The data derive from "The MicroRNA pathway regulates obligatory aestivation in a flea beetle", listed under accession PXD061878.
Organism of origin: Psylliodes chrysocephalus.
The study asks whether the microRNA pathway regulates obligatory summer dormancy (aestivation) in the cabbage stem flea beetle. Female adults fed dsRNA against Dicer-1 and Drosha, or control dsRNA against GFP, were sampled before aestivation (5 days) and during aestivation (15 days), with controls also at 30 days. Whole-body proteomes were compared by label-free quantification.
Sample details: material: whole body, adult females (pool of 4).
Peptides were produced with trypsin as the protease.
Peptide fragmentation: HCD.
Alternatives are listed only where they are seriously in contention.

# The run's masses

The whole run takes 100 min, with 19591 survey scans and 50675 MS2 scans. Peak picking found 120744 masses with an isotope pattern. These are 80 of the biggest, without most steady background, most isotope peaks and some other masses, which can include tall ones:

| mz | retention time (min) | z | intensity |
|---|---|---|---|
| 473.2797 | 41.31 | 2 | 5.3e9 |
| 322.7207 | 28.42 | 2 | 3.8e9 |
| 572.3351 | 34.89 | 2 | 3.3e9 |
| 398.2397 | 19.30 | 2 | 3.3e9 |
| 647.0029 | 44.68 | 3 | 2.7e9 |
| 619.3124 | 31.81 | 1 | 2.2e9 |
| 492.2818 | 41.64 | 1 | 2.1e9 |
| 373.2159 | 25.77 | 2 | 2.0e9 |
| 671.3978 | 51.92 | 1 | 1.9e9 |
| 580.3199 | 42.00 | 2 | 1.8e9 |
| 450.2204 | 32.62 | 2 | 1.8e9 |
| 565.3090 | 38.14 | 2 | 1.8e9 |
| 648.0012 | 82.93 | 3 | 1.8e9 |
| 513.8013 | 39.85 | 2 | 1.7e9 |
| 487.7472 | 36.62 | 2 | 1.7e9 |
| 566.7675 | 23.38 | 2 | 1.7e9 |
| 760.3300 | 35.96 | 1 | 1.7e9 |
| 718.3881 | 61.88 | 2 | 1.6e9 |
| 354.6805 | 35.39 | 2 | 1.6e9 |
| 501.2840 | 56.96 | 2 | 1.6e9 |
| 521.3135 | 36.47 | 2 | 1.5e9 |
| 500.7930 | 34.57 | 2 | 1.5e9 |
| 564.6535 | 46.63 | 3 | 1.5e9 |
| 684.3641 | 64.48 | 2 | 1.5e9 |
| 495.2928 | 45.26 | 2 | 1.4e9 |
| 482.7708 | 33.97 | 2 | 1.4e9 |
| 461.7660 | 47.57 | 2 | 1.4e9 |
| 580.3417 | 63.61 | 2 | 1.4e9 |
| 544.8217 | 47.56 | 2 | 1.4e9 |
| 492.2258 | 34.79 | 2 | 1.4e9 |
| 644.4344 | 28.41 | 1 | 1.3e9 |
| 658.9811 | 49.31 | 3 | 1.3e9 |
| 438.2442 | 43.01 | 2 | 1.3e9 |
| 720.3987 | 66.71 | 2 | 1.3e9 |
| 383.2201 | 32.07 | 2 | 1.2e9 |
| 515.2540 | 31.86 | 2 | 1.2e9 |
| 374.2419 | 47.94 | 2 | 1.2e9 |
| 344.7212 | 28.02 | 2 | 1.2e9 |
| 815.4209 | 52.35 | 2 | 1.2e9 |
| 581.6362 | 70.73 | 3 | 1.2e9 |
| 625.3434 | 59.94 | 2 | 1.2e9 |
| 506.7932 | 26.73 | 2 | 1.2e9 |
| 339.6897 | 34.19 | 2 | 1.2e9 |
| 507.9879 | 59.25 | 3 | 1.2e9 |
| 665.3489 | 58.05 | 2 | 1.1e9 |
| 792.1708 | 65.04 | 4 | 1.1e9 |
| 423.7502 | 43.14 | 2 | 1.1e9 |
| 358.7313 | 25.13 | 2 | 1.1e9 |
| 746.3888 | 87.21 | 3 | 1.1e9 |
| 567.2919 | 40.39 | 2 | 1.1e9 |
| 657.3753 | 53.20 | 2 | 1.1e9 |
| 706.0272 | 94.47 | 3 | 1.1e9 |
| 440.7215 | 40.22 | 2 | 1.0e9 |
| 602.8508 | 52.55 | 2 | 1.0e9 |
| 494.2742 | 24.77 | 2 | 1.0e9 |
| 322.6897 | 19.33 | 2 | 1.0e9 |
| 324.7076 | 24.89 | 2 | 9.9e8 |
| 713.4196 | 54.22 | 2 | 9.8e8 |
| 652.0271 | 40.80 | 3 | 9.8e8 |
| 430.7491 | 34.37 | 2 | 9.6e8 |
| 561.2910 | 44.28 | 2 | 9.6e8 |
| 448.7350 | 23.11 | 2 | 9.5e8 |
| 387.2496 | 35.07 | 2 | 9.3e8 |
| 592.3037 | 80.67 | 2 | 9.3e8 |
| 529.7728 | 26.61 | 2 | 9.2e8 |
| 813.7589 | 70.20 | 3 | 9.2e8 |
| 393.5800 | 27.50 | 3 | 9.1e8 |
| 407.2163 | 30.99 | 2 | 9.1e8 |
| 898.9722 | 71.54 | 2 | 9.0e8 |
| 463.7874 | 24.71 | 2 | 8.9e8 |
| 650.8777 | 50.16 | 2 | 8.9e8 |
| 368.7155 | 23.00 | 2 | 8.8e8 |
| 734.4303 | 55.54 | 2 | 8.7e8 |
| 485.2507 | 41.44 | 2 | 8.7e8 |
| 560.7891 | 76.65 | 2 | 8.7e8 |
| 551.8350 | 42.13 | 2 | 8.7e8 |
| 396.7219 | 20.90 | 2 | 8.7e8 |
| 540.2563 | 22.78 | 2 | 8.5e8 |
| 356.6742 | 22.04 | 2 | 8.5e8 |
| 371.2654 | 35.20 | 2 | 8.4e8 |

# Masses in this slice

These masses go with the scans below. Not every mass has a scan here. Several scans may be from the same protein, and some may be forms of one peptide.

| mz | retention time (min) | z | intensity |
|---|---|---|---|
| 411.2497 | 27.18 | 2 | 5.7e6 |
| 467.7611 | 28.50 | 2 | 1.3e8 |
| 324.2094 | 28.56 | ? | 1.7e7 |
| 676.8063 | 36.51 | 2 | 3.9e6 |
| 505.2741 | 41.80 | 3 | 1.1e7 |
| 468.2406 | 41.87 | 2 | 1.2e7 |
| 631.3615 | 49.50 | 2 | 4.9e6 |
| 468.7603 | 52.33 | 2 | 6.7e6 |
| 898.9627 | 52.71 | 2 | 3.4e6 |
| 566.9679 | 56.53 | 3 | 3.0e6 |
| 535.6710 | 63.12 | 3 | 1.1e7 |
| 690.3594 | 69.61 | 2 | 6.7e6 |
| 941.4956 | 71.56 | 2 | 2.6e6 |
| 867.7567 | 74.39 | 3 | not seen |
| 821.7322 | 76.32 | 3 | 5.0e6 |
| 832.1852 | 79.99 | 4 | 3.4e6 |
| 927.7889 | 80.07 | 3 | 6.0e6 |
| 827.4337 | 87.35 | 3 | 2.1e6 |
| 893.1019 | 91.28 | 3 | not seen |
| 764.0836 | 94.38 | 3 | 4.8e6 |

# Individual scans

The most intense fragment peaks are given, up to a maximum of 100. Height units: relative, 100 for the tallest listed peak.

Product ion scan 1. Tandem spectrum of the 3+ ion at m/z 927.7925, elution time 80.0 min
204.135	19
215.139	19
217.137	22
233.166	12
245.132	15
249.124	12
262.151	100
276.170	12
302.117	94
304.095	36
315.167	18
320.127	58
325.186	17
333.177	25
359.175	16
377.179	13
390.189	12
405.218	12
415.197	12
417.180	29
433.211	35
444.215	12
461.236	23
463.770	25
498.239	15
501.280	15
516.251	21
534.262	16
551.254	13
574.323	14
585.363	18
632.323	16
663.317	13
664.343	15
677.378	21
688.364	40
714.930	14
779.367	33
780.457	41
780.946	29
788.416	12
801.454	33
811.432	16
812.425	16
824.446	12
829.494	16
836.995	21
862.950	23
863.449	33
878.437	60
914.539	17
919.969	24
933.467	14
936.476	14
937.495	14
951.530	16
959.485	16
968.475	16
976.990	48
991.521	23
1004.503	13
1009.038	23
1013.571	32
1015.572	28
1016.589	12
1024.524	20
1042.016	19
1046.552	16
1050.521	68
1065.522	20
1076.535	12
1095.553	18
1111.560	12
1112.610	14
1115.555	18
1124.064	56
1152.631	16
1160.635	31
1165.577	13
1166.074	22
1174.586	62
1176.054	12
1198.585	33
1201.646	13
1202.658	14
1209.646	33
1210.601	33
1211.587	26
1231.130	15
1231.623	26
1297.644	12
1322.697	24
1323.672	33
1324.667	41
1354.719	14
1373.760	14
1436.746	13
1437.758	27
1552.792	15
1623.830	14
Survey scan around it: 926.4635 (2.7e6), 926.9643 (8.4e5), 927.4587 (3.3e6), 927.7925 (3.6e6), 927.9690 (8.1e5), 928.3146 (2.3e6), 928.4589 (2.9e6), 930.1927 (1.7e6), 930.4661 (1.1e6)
Peak assignments:
b3-H2O+	302.117
y19++	1050.521
y21++	1174.586
b3+	320.127
y20++	1124.064
y18++	976.990
y6+	688.364
b4+	433.211
y11+	1209.646
y7+	801.454
y16++ isotope	863.449
y9+	1015.572
y13+	1437.758
y22++ isotope	1231.623
y3+	333.177
y17++	919.969
y16++	862.950
y4+	461.236
y21-NH3++	1166.074
internal-ML-CO	217.137
b5-H2O+	516.251
y19-NH3++	1042.016
y2+	204.135
internal-LT	215.139
y20-NH3++	1115.555
y3-H2O+	315.167
y8+	914.539
y15++	812.425
y10+	1152.631
b5+	534.262
y18-NH3++	968.475
y22++	1231.130
internal-ML	245.132
y14+	1552.792
y15+	1623.830
y5+	574.323
b6-H2O+	663.317
y21-H2O++	1165.577
internal-TF	249.124
y4-NH3+	444.215
b4-H2O+	415.197
a4+	405.218
Best match: TSMLTFFNNTADDLGHTIINLQEGK picked at isotope +1
Chance of being right: 99%
Alternative assignments: none

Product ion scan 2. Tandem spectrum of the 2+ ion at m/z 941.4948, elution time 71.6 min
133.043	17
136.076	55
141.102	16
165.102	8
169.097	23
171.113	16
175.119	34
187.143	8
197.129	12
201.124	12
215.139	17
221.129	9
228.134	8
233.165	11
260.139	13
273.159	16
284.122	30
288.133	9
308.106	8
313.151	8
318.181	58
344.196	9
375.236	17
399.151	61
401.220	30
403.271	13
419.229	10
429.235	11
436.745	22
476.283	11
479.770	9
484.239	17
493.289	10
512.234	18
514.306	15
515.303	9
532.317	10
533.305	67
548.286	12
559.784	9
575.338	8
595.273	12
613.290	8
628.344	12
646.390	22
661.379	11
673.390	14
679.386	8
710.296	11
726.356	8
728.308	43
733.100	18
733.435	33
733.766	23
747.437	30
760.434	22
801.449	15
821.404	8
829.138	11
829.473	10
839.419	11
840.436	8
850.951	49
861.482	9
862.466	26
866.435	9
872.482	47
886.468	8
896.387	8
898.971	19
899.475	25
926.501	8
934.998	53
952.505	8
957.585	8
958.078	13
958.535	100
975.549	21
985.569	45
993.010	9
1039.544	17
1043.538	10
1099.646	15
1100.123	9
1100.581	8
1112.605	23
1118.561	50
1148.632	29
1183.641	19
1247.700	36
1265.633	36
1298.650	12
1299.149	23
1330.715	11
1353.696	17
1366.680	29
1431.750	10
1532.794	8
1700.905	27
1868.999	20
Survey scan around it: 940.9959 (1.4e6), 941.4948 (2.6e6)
Peak assignments:
Y immonium	136.076
y1+	175.119
y9+	1039.544
y12+	1353.696
b2+	215.139
b2-H2O+	197.129
b4+	429.235
y8+	952.505
a2+	187.143
Best match: LTVDVSNLSEYTTVALR picked at isotope +1
Chance of being right: 25%
Alternative assignments: LTVDVSN(+0.98)LSEYTTVALR - 25%

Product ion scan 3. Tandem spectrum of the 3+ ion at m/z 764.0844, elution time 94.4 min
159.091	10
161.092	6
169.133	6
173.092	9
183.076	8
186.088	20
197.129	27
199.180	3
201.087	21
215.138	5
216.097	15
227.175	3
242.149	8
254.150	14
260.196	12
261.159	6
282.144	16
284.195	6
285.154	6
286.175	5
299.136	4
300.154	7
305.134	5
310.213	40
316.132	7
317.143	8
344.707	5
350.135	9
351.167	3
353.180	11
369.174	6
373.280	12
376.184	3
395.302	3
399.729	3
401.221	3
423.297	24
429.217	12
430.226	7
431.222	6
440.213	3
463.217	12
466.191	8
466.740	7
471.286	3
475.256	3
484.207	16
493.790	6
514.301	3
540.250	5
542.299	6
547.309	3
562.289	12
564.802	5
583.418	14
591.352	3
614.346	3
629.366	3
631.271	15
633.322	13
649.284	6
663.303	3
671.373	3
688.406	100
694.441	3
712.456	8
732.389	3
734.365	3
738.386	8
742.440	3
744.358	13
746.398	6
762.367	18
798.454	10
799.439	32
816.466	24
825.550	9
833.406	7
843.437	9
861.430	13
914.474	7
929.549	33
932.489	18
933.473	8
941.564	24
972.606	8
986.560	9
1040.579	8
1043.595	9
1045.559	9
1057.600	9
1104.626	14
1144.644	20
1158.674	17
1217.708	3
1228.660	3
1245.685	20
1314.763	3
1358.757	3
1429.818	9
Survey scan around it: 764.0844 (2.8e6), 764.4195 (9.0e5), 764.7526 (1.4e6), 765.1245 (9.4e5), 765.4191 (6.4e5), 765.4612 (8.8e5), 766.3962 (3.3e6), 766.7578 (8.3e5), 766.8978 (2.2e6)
Peak assignments:
y6+	688.406
y8+	929.549
y7-NH3+	799.439
internal-LT-H2O	197.129
y7+	816.466
b2+	201.087
y10+	1144.644
y11+	1245.685
b7+	762.367
b5-H2O+	484.207
b3-H2O+	282.144
b6-H2O+	631.271
internal-SQ	216.097
b8+	861.430
b7-H2O+	744.358
internal-PSML	429.217
y3+	373.280
y2+	260.196
internal-SDFL	463.217
y7-H2O+	798.454
internal-SDF	350.135
a2+	173.092
y9+	1057.600
b8-H2O+	843.437
y13+	1429.818
b10+	1045.559
internal-QL	242.149
internal-TSQ	317.143
b2-H2O+	183.076
y9-NH3+	1040.579
internal-LTSQ	430.226
internal-PSM	316.132
b9-H2O+	914.474
b3+	300.154
internal-FL	261.159
b6+	649.284
internal-PSMLL	542.299
internal-LVA	284.195
b4-H2O+	369.174
internal-LT	215.138
y6++	344.707
internal-ALT	286.175
internal-TSQ-H2O	299.136
y7-H2O++	399.729
internal-DFLV	475.256
y11-H2O++	614.346
y5+	591.352
internal-LL-CO	199.180
y12+	1358.757
y11-NH3+	1228.660
internal-DFL	376.184
y6-NH3+	671.373
internal-LL	227.175
Best match: EAVSDFLVALTSQLQPSMLLK
Chance of being right: 99%
Alternative assignments: none
Likely co-fragmented peptide: ANVPVLLISAGVGEFLEPLLIK (3+, m/z 764.79): b2+ 186.088, b3+ 285.154, y5+ 583.418, y6+ 712.456, y7+ 825.550, y10+ 1158.674, y12+ 1314.763

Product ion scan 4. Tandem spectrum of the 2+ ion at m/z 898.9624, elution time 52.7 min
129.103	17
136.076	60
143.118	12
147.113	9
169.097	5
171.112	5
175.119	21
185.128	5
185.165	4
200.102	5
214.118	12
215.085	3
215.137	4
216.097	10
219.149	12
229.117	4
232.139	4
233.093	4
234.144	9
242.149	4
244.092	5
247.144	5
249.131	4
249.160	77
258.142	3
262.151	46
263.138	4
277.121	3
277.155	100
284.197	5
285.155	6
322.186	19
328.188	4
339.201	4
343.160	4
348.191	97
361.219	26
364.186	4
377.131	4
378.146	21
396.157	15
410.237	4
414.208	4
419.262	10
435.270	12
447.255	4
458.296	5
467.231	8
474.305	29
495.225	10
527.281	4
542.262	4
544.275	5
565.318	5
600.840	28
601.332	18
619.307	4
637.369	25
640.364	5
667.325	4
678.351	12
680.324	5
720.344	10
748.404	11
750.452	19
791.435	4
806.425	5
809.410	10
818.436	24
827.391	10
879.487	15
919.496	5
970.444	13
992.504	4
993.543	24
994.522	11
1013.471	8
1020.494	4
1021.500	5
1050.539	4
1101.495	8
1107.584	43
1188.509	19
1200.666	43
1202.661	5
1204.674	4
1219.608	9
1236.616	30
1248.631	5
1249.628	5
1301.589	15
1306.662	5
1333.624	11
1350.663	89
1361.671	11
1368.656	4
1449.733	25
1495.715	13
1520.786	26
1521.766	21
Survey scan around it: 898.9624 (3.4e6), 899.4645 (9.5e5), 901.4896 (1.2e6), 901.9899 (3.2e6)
Peak assignments:
b2+	277.155
b3+	348.191
y11+	1350.663
a2+	249.160
Y immonium	136.076
y2+	262.151
y9+	1107.584
y10+	1236.616
y4+	474.305
y13+	1520.786
y3+	361.219
y12+	1449.733
y5+	637.369
y8+	993.543
y1+	175.119
y6+	750.452
y7+	879.487
internal-AV-CO	143.118
internal-VN	214.118
y11-NH3+	1333.624
internal-NE-CO	216.097
a4+	419.262
y10-NH3+	1219.608
internal-AVN	285.155
internal-AV	171.112
b5-NH3+	544.275
internal-LAV	284.197
internal-NE	244.092
internal-LA	185.128
b4+	447.255
y11-NH3++	667.325
internal-VNE	343.160
Best match: YLAVNENNELYLVSR
Chance of being right: 99%
Alternative assignments: none

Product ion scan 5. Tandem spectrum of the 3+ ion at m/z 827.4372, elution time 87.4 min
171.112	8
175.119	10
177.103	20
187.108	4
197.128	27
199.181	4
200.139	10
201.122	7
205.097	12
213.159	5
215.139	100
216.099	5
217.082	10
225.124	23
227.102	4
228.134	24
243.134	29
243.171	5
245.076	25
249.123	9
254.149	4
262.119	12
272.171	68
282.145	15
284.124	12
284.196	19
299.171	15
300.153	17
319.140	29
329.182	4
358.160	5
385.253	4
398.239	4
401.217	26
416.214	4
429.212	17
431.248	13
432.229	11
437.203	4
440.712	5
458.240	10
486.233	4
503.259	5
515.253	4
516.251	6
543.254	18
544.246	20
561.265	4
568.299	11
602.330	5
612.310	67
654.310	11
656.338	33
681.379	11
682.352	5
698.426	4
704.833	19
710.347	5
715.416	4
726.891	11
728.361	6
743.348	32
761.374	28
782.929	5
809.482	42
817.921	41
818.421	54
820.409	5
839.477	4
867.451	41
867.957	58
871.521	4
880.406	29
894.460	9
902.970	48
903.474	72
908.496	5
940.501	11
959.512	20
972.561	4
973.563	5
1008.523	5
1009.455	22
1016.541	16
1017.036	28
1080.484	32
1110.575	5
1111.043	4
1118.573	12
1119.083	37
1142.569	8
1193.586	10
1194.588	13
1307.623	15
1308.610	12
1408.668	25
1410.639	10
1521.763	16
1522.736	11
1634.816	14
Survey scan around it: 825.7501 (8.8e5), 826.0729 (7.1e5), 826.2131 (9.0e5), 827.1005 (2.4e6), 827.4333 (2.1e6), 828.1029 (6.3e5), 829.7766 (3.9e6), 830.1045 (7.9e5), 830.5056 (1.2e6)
Peak assignments:
a2+	215.139
y16++ isotope	903.474
y2+	272.171
y5+	612.310
y15++ isotope	867.957
y14++ isotope	818.421
y16++	902.970
y14++	817.921
y15++	867.451
y20++ isotope	1119.083
b6-H2O+	656.338
y6+	743.348
y9+	1080.484
y7+	880.406
internal-GFN	319.140
b2+	243.134
y13++	761.374
y18++ isotope	1017.036
y3+	401.217
y12+	1408.668
internal-NL	228.134
b2-H2O+	225.124
y8+	1009.455
b5-NH3+	544.246
y17++	959.512
internal-GF-CO	177.103
internal-LAV	284.196
y12++	704.833
b5-H2O+	543.254
b4-H2O+	429.212
b3+	300.153
y13+	1521.763
y18++	1016.541
b3-H2O+	282.145
internal-NLA	299.171
y11+	1307.623
y14+	1634.816
y10+ isotope	1194.588
internal-FN	262.119
y20++	1118.573
internal-GF	205.097
b9-NH3+	940.501
y11++	654.310
y1+	175.119
internal-NL-CO	200.139
y10+	1193.586
y4-H2O++	249.123
y16-NH3++	894.460
internal-IG	171.112
b7-NH3+	728.361
internal-TN	216.099
y7++	440.712
internal-VL	213.159
internal-NLAV	398.239
b5+	561.265
internal-LTN	329.182
internal-EP	227.102
y4+	515.253
Best match: EIGFNLAVLLTNLAEHMPNEPR picked at isotope +2
Chance of being right: 99%
Alternative assignments: none

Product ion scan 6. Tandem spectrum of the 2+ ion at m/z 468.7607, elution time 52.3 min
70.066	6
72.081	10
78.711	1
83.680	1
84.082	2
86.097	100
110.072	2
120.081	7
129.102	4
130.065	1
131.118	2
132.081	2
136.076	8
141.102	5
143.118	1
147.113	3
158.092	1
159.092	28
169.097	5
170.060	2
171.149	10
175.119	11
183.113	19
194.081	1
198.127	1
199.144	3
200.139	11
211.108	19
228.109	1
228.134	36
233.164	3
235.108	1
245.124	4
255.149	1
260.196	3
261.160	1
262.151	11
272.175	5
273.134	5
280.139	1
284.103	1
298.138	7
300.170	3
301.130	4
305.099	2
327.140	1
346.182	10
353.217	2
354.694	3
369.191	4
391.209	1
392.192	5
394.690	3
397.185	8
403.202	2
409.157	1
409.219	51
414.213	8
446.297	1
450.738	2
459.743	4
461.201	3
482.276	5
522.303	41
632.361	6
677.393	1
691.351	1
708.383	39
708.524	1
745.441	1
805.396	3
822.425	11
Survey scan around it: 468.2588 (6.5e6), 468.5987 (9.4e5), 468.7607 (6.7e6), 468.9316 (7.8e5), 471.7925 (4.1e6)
Peak assignments:
L/I immonium	86.097
y3+	409.219
y4+	522.303
y5+	708.383
b2+	228.134
W immonium	159.092
b2-NH3+	211.108
y6+	822.425
y2+	262.151
y1+	175.119
a2+	200.139
y5-NH3++	346.182
b3-NH3+	397.185
b3+	414.213
F immonium	120.081
internal-WL-CO	272.175
internal-NW-CO	273.134
y3-NH3+	392.192
internal-NW	301.130
y2-NH3+	245.124
precursor-NH3++	459.743
internal-WL	300.170
y6-NH3+	805.396
internal-LF-CO	233.164
y5++	354.694
y6-NH3++	403.202
internal-FS	235.108
y5-NH3+	691.351
y3-H2O+	391.209
y1-NH3+	158.092
internal-LF	261.160
Best match: LNWLFSR picked at isotope +1
Chance of being right: 99%
Alternative assignments: none

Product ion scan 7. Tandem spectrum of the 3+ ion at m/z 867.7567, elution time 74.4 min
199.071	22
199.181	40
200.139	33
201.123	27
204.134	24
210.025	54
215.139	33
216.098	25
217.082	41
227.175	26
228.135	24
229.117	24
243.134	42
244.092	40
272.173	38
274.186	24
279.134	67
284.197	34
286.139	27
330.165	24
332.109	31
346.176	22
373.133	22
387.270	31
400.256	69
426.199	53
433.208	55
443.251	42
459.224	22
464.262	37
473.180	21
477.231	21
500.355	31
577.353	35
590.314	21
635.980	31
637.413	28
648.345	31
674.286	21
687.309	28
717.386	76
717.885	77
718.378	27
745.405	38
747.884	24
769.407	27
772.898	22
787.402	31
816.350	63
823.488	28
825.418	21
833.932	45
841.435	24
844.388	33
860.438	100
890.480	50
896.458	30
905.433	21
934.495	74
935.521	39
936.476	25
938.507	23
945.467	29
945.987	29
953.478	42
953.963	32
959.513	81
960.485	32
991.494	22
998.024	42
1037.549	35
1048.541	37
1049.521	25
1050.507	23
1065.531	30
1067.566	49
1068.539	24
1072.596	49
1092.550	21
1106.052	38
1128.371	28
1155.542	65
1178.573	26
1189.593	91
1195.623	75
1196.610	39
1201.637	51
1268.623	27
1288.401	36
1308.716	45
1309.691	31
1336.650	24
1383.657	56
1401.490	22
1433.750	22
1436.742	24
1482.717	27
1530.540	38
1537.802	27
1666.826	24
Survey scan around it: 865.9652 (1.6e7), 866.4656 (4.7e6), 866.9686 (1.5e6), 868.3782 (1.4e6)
Peak assignments:
y9+	1195.623
b20-H2O++	1155.542
y14++	890.480
y8+	1067.566
y10+	1308.716
y13++	833.932
y16++	998.024
b3-H2O+	244.092
y18++	1106.052
y17++	1048.541
y3+	387.270
internal-SED	332.109
y4+	500.355
y15-NH3++	945.987
y6+	823.488
y5+	637.413
y12++	769.407
y12+	1537.802
y9-NH3+	1178.573
y11+	1436.742
y13+	1666.826
y2+	274.186
y7+	938.507
b4-H2O+	373.133
y13-NH3++	825.418
Best match: SSSEDTSQIETQIQEDWHLLVR
Chance of being right: 99%
Alternative assignments: none

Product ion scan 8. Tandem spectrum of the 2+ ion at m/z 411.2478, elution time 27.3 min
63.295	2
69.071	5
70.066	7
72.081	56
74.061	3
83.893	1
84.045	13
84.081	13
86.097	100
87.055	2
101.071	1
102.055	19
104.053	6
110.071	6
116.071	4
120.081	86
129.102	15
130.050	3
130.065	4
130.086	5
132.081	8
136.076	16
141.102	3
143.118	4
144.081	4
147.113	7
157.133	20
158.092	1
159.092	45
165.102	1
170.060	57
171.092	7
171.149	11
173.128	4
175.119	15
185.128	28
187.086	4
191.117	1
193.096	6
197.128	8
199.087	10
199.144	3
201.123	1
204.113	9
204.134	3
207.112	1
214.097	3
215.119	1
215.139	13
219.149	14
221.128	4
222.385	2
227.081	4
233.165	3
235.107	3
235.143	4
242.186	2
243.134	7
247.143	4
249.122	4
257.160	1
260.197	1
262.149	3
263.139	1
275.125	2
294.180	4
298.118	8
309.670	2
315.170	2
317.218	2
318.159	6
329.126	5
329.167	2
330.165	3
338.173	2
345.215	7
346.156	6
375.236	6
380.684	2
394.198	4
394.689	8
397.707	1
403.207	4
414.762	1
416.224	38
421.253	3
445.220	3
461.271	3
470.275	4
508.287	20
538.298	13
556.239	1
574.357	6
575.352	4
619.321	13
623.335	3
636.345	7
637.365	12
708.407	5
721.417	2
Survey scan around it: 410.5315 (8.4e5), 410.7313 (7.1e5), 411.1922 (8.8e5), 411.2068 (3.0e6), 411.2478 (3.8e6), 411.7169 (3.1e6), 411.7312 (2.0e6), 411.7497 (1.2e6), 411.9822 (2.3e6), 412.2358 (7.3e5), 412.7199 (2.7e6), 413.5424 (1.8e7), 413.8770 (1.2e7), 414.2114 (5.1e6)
Peak assignments:
L/I immonium	86.097
V immonium	72.081
b2+	185.128
a2+	157.133
Y immonium	136.076
y1+	175.119
y4+	538.298
y5+	637.365
y3+	375.236
y6+	708.407
y2+	262.149
y1-NH3+	158.092
Best match: IAVYLSR
Chance of being right: 99%
Alternative assignments: none

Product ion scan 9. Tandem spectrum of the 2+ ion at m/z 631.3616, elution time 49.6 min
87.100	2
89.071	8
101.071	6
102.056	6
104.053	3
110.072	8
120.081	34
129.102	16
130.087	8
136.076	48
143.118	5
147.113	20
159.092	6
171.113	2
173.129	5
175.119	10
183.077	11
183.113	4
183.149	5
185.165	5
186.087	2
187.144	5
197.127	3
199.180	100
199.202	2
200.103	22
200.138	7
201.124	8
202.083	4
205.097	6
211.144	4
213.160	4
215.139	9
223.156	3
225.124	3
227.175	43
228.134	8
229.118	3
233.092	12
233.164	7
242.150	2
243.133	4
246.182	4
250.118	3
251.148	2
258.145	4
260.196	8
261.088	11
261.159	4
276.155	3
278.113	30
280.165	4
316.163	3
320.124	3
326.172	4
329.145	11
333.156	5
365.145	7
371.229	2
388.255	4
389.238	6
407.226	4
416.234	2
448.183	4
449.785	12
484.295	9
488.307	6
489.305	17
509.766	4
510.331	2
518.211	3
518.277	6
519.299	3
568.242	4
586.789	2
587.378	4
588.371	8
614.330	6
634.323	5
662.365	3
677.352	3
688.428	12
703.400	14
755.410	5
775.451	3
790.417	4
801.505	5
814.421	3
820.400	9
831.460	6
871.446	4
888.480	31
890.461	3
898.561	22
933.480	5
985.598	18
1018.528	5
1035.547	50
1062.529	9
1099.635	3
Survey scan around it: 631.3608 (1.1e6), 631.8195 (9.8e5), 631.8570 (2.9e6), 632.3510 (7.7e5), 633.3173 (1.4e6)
Peak assignments:
a2+	199.180
y9+	1035.547
b2+	227.175
F immonium	120.081
y8+	888.480
y1+	147.113
y4+	489.305
y1-H2O+	129.102
y6+	703.400
internal-VT	201.124
y5+	588.371
y1-NH3+	130.087
y2+	260.196
internal-IF-CO	233.164
y7+	831.460
y9++	518.277
Q immonium	101.071
internal-FG	205.097
b7-H2O+	755.410
internal-VT-CO	173.129
y9-NH3+	1018.528
internal-FGQ	333.156
y3+	388.255
internal-VT-H2O	183.113
y8-NH3+	871.446
internal-FGQD	448.183
y9-NH3++	509.766
y7-H2O++	407.226
internal-IF	261.159
internal-QL	242.150
internal-GQ	186.087
y7++	416.234
y3-NH3+	371.229
Best match: LIFGQDVTQLK
Chance of being right: 99%
Alternative assignments: none
Likely co-fragmented peptide: YNSPLTVVLEK (2+, m/z 631.86): y2+ 276.155, b2+ 278.113, b3+ 365.145, y3+ 389.238, y4+ 488.307, y5+ 587.378, y6+ 688.428, y7+ 801.505, y8+ 898.561, y9+ 985.598, y10+ 1099.635

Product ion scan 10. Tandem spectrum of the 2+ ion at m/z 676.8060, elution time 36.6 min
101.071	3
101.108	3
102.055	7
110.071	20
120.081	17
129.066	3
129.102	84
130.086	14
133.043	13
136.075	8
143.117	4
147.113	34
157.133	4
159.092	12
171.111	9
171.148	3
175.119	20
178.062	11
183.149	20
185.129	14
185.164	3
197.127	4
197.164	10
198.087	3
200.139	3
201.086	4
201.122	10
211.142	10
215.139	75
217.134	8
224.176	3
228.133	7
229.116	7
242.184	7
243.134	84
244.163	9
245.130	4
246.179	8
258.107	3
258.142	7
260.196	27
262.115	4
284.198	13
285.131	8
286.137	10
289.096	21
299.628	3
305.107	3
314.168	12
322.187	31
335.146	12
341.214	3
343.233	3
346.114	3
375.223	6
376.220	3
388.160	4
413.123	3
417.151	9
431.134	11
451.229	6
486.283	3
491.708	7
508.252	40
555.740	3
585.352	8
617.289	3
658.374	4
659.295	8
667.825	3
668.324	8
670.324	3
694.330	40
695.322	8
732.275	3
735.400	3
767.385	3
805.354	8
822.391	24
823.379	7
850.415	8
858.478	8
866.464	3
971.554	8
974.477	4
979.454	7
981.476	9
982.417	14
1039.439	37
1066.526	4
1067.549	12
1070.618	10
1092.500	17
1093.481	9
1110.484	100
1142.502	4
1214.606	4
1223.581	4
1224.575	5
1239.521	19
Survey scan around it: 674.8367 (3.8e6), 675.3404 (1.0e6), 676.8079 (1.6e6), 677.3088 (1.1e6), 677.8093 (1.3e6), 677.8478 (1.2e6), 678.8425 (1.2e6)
Peak assignments:
y9+	1110.484
b2+	243.134
a2+	215.139
y5+	694.330
y4+	508.252
y8+	1039.439
y2+	322.187
y6+	822.391
internal-C(+57.02)Q	289.096
y1+	175.119
y10+	1239.521
F immonium	120.081
y7+	982.417
C(cam) immonium	133.043
W immonium	159.092
b3+	314.168
y6-NH3+	805.354
E immonium	102.055
y7++	491.708
y3+	451.229
internal-EA	201.086
internal-EAG	258.107
Q immonium	101.071
y9++	555.740
internal-AG	129.066
Best match: IEAGC(+57.02)QWGEFR
Chance of being right: 99%
Alternative assignments: none

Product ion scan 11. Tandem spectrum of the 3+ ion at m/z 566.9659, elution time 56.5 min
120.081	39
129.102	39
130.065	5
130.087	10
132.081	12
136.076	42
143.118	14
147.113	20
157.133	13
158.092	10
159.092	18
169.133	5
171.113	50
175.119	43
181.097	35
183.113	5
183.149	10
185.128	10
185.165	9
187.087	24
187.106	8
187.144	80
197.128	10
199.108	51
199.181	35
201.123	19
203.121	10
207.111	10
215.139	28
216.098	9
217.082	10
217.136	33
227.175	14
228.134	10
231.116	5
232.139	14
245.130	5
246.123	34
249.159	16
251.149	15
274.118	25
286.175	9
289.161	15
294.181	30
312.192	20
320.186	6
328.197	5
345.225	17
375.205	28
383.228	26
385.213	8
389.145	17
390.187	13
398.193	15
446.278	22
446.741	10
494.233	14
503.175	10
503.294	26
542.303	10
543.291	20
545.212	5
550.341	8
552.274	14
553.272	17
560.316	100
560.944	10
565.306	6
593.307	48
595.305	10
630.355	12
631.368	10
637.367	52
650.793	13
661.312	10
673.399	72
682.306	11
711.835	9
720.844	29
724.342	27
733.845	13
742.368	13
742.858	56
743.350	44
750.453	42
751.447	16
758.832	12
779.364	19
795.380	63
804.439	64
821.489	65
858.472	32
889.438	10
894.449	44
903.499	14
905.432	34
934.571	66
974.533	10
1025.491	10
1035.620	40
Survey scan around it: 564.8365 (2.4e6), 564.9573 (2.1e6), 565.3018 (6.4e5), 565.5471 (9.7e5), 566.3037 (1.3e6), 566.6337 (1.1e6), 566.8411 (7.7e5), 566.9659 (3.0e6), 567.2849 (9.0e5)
Peak assignments:
y5+	560.316
y6+	673.399
y7+	804.439
b7+	795.380
b5+	593.307
b8+	894.449
y1+	175.119
b6+	724.342
y4+	446.278
y5-NH3+	543.291
y3+	345.225
b7++	398.193
b2+	251.149
y2+	232.139
b4+	494.233
y8+	903.499
y5-H2O+	542.303
y1-NH3+	158.092
b9+	1025.491
y9+	974.533
a5+	565.306
y3-NH3+	328.197
Best match: IHENVMAVMINTLGR picked at isotope +1
Chance of being right: 99%
Alternative assignments: none

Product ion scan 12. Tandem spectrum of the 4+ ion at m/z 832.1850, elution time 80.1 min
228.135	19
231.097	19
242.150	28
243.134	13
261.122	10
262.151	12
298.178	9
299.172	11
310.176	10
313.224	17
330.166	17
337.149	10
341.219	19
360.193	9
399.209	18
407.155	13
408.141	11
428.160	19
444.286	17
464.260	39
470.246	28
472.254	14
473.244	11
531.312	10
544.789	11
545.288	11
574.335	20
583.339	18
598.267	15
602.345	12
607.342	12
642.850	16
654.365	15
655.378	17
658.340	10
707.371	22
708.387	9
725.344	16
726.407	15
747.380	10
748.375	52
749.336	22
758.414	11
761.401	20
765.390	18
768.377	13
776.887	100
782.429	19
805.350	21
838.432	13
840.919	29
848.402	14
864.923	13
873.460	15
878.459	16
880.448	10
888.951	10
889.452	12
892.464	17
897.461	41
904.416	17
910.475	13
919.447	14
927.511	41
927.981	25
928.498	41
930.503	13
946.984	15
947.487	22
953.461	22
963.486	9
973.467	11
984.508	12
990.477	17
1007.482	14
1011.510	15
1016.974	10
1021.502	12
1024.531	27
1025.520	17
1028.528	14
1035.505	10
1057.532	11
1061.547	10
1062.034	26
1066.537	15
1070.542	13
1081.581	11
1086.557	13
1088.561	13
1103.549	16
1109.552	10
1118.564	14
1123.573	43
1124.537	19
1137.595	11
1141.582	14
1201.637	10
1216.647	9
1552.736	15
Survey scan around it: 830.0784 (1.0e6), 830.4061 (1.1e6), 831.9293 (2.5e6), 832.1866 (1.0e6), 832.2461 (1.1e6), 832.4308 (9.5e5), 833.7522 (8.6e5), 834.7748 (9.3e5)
Peak assignments:
y14++	776.887
y13++	748.375
y16++	897.461
y15++	840.919
b3+	242.150
y4+	470.246
y9+	1024.531
y19++	1062.034
y17++ isotope	947.487
internal-GVA	228.135
b4+	341.219
y7+	782.429
y3+	399.209
y7-NH3+	765.390
y5+	583.339
a4+	313.224
y8-H2O+	892.464
internal-TEV	330.166
y18++	1011.510
b8+	726.407
y6+	654.365
y14+	1552.736
y17++	946.984
y20++	1118.564
b11+	1088.561
y14-NH3++	768.377
b11-H2O+	1070.542
y8+	910.475
y16-NH3++ isotope	889.452
y2+	262.151
y10+	1137.595
internal-IQG	299.172
b12+	1201.637
y20-H2O++	1109.552
y16-NH3++	888.951
Best match: AIGVASQVFNTLTEVIQGPC(+57.02)TLNQQALAHSR picked at isotope +2
Chance of being right: 99%
Alternative assignments: none

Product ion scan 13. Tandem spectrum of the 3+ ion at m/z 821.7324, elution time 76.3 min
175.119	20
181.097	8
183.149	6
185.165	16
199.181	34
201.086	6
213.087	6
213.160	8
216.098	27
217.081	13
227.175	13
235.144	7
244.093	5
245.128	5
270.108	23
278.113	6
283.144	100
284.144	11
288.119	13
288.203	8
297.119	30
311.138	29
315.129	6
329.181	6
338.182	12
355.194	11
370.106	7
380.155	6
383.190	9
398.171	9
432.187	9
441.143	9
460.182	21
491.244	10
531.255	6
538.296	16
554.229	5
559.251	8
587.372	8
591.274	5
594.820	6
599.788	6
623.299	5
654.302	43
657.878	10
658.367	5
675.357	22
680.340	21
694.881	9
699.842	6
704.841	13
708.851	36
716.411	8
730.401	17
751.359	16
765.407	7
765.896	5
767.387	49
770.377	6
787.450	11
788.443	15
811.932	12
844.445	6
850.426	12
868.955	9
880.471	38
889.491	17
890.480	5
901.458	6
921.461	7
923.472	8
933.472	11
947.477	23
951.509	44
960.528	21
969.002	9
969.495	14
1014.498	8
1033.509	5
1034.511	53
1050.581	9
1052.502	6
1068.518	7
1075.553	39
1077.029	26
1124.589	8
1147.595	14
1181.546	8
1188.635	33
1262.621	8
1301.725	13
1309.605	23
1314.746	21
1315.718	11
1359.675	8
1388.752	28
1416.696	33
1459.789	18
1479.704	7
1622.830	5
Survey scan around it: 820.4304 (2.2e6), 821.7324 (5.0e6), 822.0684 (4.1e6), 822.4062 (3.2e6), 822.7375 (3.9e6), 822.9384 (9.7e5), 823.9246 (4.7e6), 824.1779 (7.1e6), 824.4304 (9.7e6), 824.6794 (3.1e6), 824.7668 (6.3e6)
Peak assignments:
a2+	283.144
y9+	1075.553
y10+	1188.635
internal-AEN-H2O	297.119
b2+	311.138
y12+	1388.752
y19++	1077.029
internal-SEA-H2O	270.108
y5+	675.357
y8+	960.528
y1+	175.119
y13+	1459.789
y13++	730.401
y7+	889.491
y4+	538.296
y6+	788.443
y17++ isotope	969.495
y11+	1301.725
internal-SEA	288.119
y14++	811.932
y2+	338.182
y16++	933.472
y12++	694.881
y15++	868.955
b3+	398.171
y17++	969.002
y19-NH3++	1068.518
y10++	594.820
internal-AEN	315.129
y5-H2O++	329.181
y18++	1033.509
Best match: FYSEAENYASLLDATLHTVYR
Chance of being right: 99%
Alternative assignments: none
Likely co-fragmented peptide: LIGPDLSC(+57.02)AEWILR (2+, m/z 821.94): b2+ 227.175, y2+ 288.203, y5+ 716.411, y6+ 787.450, y7+ 947.477, y8+ 1034.511, y9+ 1147.595, y10+ 1262.621, y11+ 1359.675, y12+ 1416.696

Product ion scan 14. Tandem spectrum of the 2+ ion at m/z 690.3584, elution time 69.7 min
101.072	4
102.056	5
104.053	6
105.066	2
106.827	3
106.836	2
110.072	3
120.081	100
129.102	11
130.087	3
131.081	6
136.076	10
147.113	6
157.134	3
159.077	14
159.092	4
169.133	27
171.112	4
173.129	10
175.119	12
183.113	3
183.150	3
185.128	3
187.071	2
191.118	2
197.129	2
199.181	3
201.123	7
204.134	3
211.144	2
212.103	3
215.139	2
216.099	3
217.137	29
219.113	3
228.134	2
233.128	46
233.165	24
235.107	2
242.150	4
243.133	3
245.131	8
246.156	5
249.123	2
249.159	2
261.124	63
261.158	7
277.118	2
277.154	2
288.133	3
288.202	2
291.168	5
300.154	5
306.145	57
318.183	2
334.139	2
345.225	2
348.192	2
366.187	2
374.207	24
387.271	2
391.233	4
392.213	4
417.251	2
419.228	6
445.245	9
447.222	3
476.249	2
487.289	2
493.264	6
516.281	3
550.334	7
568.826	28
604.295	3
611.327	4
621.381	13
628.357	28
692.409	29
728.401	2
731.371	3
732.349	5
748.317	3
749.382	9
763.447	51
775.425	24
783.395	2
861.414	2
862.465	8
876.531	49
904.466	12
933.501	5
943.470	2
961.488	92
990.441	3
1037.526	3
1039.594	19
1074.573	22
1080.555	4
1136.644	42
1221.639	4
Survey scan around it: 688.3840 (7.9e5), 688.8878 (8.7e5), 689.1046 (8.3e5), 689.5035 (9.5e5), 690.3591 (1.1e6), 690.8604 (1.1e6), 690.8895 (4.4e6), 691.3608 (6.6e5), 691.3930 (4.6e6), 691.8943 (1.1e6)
Peak assignments:
F immonium	120.081
y8+	961.488
b3+	306.145
y5+	628.357
y6+	775.425
y9+	1074.573
b2+	159.077
y1+	175.119
y7+	904.466
a2+	131.081
b4+	419.228
E immonium	102.056
y2+	246.156
internal-IGE	300.154
W immonium	159.092
a4+	391.233
y10+	1221.639
y10++	611.327
b3-H2O+	288.133
internal-FIGE	447.222
internal-GEF	334.139
internal-FIG	318.183
y3+	345.225
b5+	476.249
y8-H2O+	943.470
Best match: SAFIGEFPWVAR
Chance of being right: 99%
Alternative assignments: none

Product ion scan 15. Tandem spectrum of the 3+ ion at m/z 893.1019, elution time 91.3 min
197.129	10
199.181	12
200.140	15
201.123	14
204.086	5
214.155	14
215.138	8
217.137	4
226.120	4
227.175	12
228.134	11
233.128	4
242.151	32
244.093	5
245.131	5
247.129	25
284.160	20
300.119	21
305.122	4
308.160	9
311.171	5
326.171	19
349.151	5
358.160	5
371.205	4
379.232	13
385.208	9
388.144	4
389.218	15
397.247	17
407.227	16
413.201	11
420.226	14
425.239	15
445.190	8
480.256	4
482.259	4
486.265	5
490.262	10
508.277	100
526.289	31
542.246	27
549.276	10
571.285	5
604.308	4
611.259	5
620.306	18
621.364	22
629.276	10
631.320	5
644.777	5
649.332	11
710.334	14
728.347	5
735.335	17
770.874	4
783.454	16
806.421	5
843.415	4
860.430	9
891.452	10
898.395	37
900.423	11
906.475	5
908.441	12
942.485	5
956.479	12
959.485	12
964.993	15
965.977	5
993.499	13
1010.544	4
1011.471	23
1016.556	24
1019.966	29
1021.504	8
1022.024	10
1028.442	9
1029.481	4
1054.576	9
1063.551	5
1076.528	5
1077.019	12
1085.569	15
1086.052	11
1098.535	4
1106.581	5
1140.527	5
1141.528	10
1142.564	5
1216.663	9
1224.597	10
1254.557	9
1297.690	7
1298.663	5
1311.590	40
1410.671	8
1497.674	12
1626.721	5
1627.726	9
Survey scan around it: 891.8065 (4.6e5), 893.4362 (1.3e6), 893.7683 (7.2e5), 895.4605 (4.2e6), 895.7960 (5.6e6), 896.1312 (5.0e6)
Peak assignments:
b5-H2O+	508.277
y11+	1311.590
y7+	898.395
b5+	526.289
y18++	1019.966
internal-PSDIE	542.246
y8+	1011.471
b6-H2O+	621.364
internal-PSD	300.119
b3+	326.171
y5+	620.306
y6+	735.335
a4+	397.247
b4-H2O+	407.227
b4+	425.239
y3+	420.226
y13+	1497.674
internal-LPSD	413.201
y4+	549.276
a2+	197.129
internal-PSDIES	629.276
y14+ isotope	1627.726
y10+	1254.557
b3-H2O+	308.160
y12+	1410.671
internal-SDIE	445.190
b8-NH3+	806.421
y9+	1140.527
y14+	1626.721
internal-DIE	358.160
y19++	1076.528
Best match: (-17.03)-QLTVTLPSDIESVGNEIYDAEC(+57.02)LK
Chance of being right: 99%
Alternative assignments: none

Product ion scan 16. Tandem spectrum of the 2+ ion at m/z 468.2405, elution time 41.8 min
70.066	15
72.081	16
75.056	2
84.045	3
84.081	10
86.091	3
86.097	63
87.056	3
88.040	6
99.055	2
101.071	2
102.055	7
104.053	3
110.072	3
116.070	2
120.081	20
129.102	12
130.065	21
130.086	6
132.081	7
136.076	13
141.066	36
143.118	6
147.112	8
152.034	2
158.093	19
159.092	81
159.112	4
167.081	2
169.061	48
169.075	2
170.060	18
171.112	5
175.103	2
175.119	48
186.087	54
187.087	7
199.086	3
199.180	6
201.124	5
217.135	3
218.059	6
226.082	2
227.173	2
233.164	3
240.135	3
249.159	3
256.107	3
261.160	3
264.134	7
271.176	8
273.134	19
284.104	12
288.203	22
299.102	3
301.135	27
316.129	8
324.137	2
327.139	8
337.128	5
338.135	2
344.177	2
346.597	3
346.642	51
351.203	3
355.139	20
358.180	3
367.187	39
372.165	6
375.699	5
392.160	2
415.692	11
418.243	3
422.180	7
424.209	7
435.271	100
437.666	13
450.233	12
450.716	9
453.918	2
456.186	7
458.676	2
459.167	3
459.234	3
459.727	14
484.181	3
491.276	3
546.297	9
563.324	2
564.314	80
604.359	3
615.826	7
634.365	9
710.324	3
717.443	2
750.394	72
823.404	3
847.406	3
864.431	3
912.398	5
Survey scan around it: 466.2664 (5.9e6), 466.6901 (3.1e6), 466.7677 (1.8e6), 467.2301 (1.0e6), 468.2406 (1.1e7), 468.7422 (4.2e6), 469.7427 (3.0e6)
Peak assignments:
y3+	435.271
W immonium	159.092
y4+	564.314
y5+	750.394
L/I immonium	86.097
b2+	186.087
y1+	175.119
b2-NH3+	169.061
y5-NH3++	367.187
y2+	288.203
b3-NH3+	355.139
F immonium	120.081
a2+	158.093
precursor-NH3++	459.727
y4-H2O+	546.297
internal-WE	316.129
y2-NH3+	271.176
E immonium	102.055
y6-NH3++	424.209
b3+	372.165
y5++	375.699
internal-FL	261.160
y3-NH3+	418.243
N immonium	87.056
internal-FL-CO	233.164
E-H2O immonium	84.045
b4-NH3+	484.181
precursor-H2O++	459.234
y6+	864.431
y6-NH3+	847.406
Best match: ANWEFLR
Chance of being right: 99%
Alternative assignments: none

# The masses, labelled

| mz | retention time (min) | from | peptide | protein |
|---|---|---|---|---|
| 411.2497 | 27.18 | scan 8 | IAVYLSR | Ryanodine receptor (A0A9P0D3I1) |
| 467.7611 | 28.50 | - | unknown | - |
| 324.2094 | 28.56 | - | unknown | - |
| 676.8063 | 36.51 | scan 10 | IEAGC(+57.02)QWGEFR | Ryanodine receptor (A0A9P0D3I1) |
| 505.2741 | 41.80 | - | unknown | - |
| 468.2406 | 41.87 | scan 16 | ANWEFLR | Ryanodine receptor (A0A9P0D3I1) |
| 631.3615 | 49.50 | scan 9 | LIFGQDVTQLK | Ryanodine receptor (A0A9P0D3I1) |
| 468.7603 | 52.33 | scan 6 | LNWLFSR picked at isotope +1 | Ryanodine receptor (A0A9P0D3I1) |
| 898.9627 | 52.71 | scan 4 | YLAVNENNELYLVSR | Ryanodine receptor (A0A9P0D3I1) |
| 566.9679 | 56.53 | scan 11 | IHENVMAVMINTLGR picked at isotope +1 | Ryanodine receptor (A0A9P0D3I1) |
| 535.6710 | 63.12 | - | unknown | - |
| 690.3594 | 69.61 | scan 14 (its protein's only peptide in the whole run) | SAFIGEFPWVAR | Peptidase S1 domain-containing protein (A0A9P0GAG3) (rests on one peptide) |
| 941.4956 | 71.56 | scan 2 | LTVDVSNLSEYTTVALR picked at isotope +1 (only a guess) | Ryanodine receptor (A0A9P0D3I1), if the peptide is right |
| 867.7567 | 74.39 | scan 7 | SSSEDTSQIETQIQEDWHLLVR | Ryanodine receptor (A0A9P0D3I1) |
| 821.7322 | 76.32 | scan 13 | FYSEAENYASLLDATLHTVYR | Ryanodine receptor (A0A9P0D3I1) |
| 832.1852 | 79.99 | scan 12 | AIGVASQVFNTLTEVIQGPC(+57.02)TLNQQALAHSR picked at isotope +2 | Ryanodine receptor (A0A9P0D3I1) |
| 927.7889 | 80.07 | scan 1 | TSMLTFFNNTADDLGHTIINLQEGK picked at isotope +1 | Ryanodine receptor (A0A9P0D3I1) |
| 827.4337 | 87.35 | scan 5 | EIGFNLAVLLTNLAEHMPNEPR picked at isotope +2 | Ryanodine receptor (A0A9P0D3I1) |
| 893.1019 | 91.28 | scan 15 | (-17.03)-QLTVTLPSDIESVGNEIYDAEC(+57.02)LK | Ryanodine receptor (A0A9P0D3I1) |
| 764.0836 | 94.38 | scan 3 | EAVSDFLVALTSQLQPSMLLK | Ryanodine receptor (A0A9P0D3I1) |

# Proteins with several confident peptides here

- Scans 1, 3, 4, 5, 6, 7, 8, 9, 10, 11, 12, 13, 15 and 16: 14 peptides of Ryanodine receptor (PSYICH_LOCUS13587, A0A9P0D3I1). These scans cover residues 289-303, 542-548, 885-895, 1203-1213, 1285-1291, 1527-1550, 2285-2299, 2402-2408, 2679-2699, 2712-2732, 3208-3232, 3505-3526, 4087-4117 and 4271-4292 of its 5121 residues. Scan 2 may belong here too.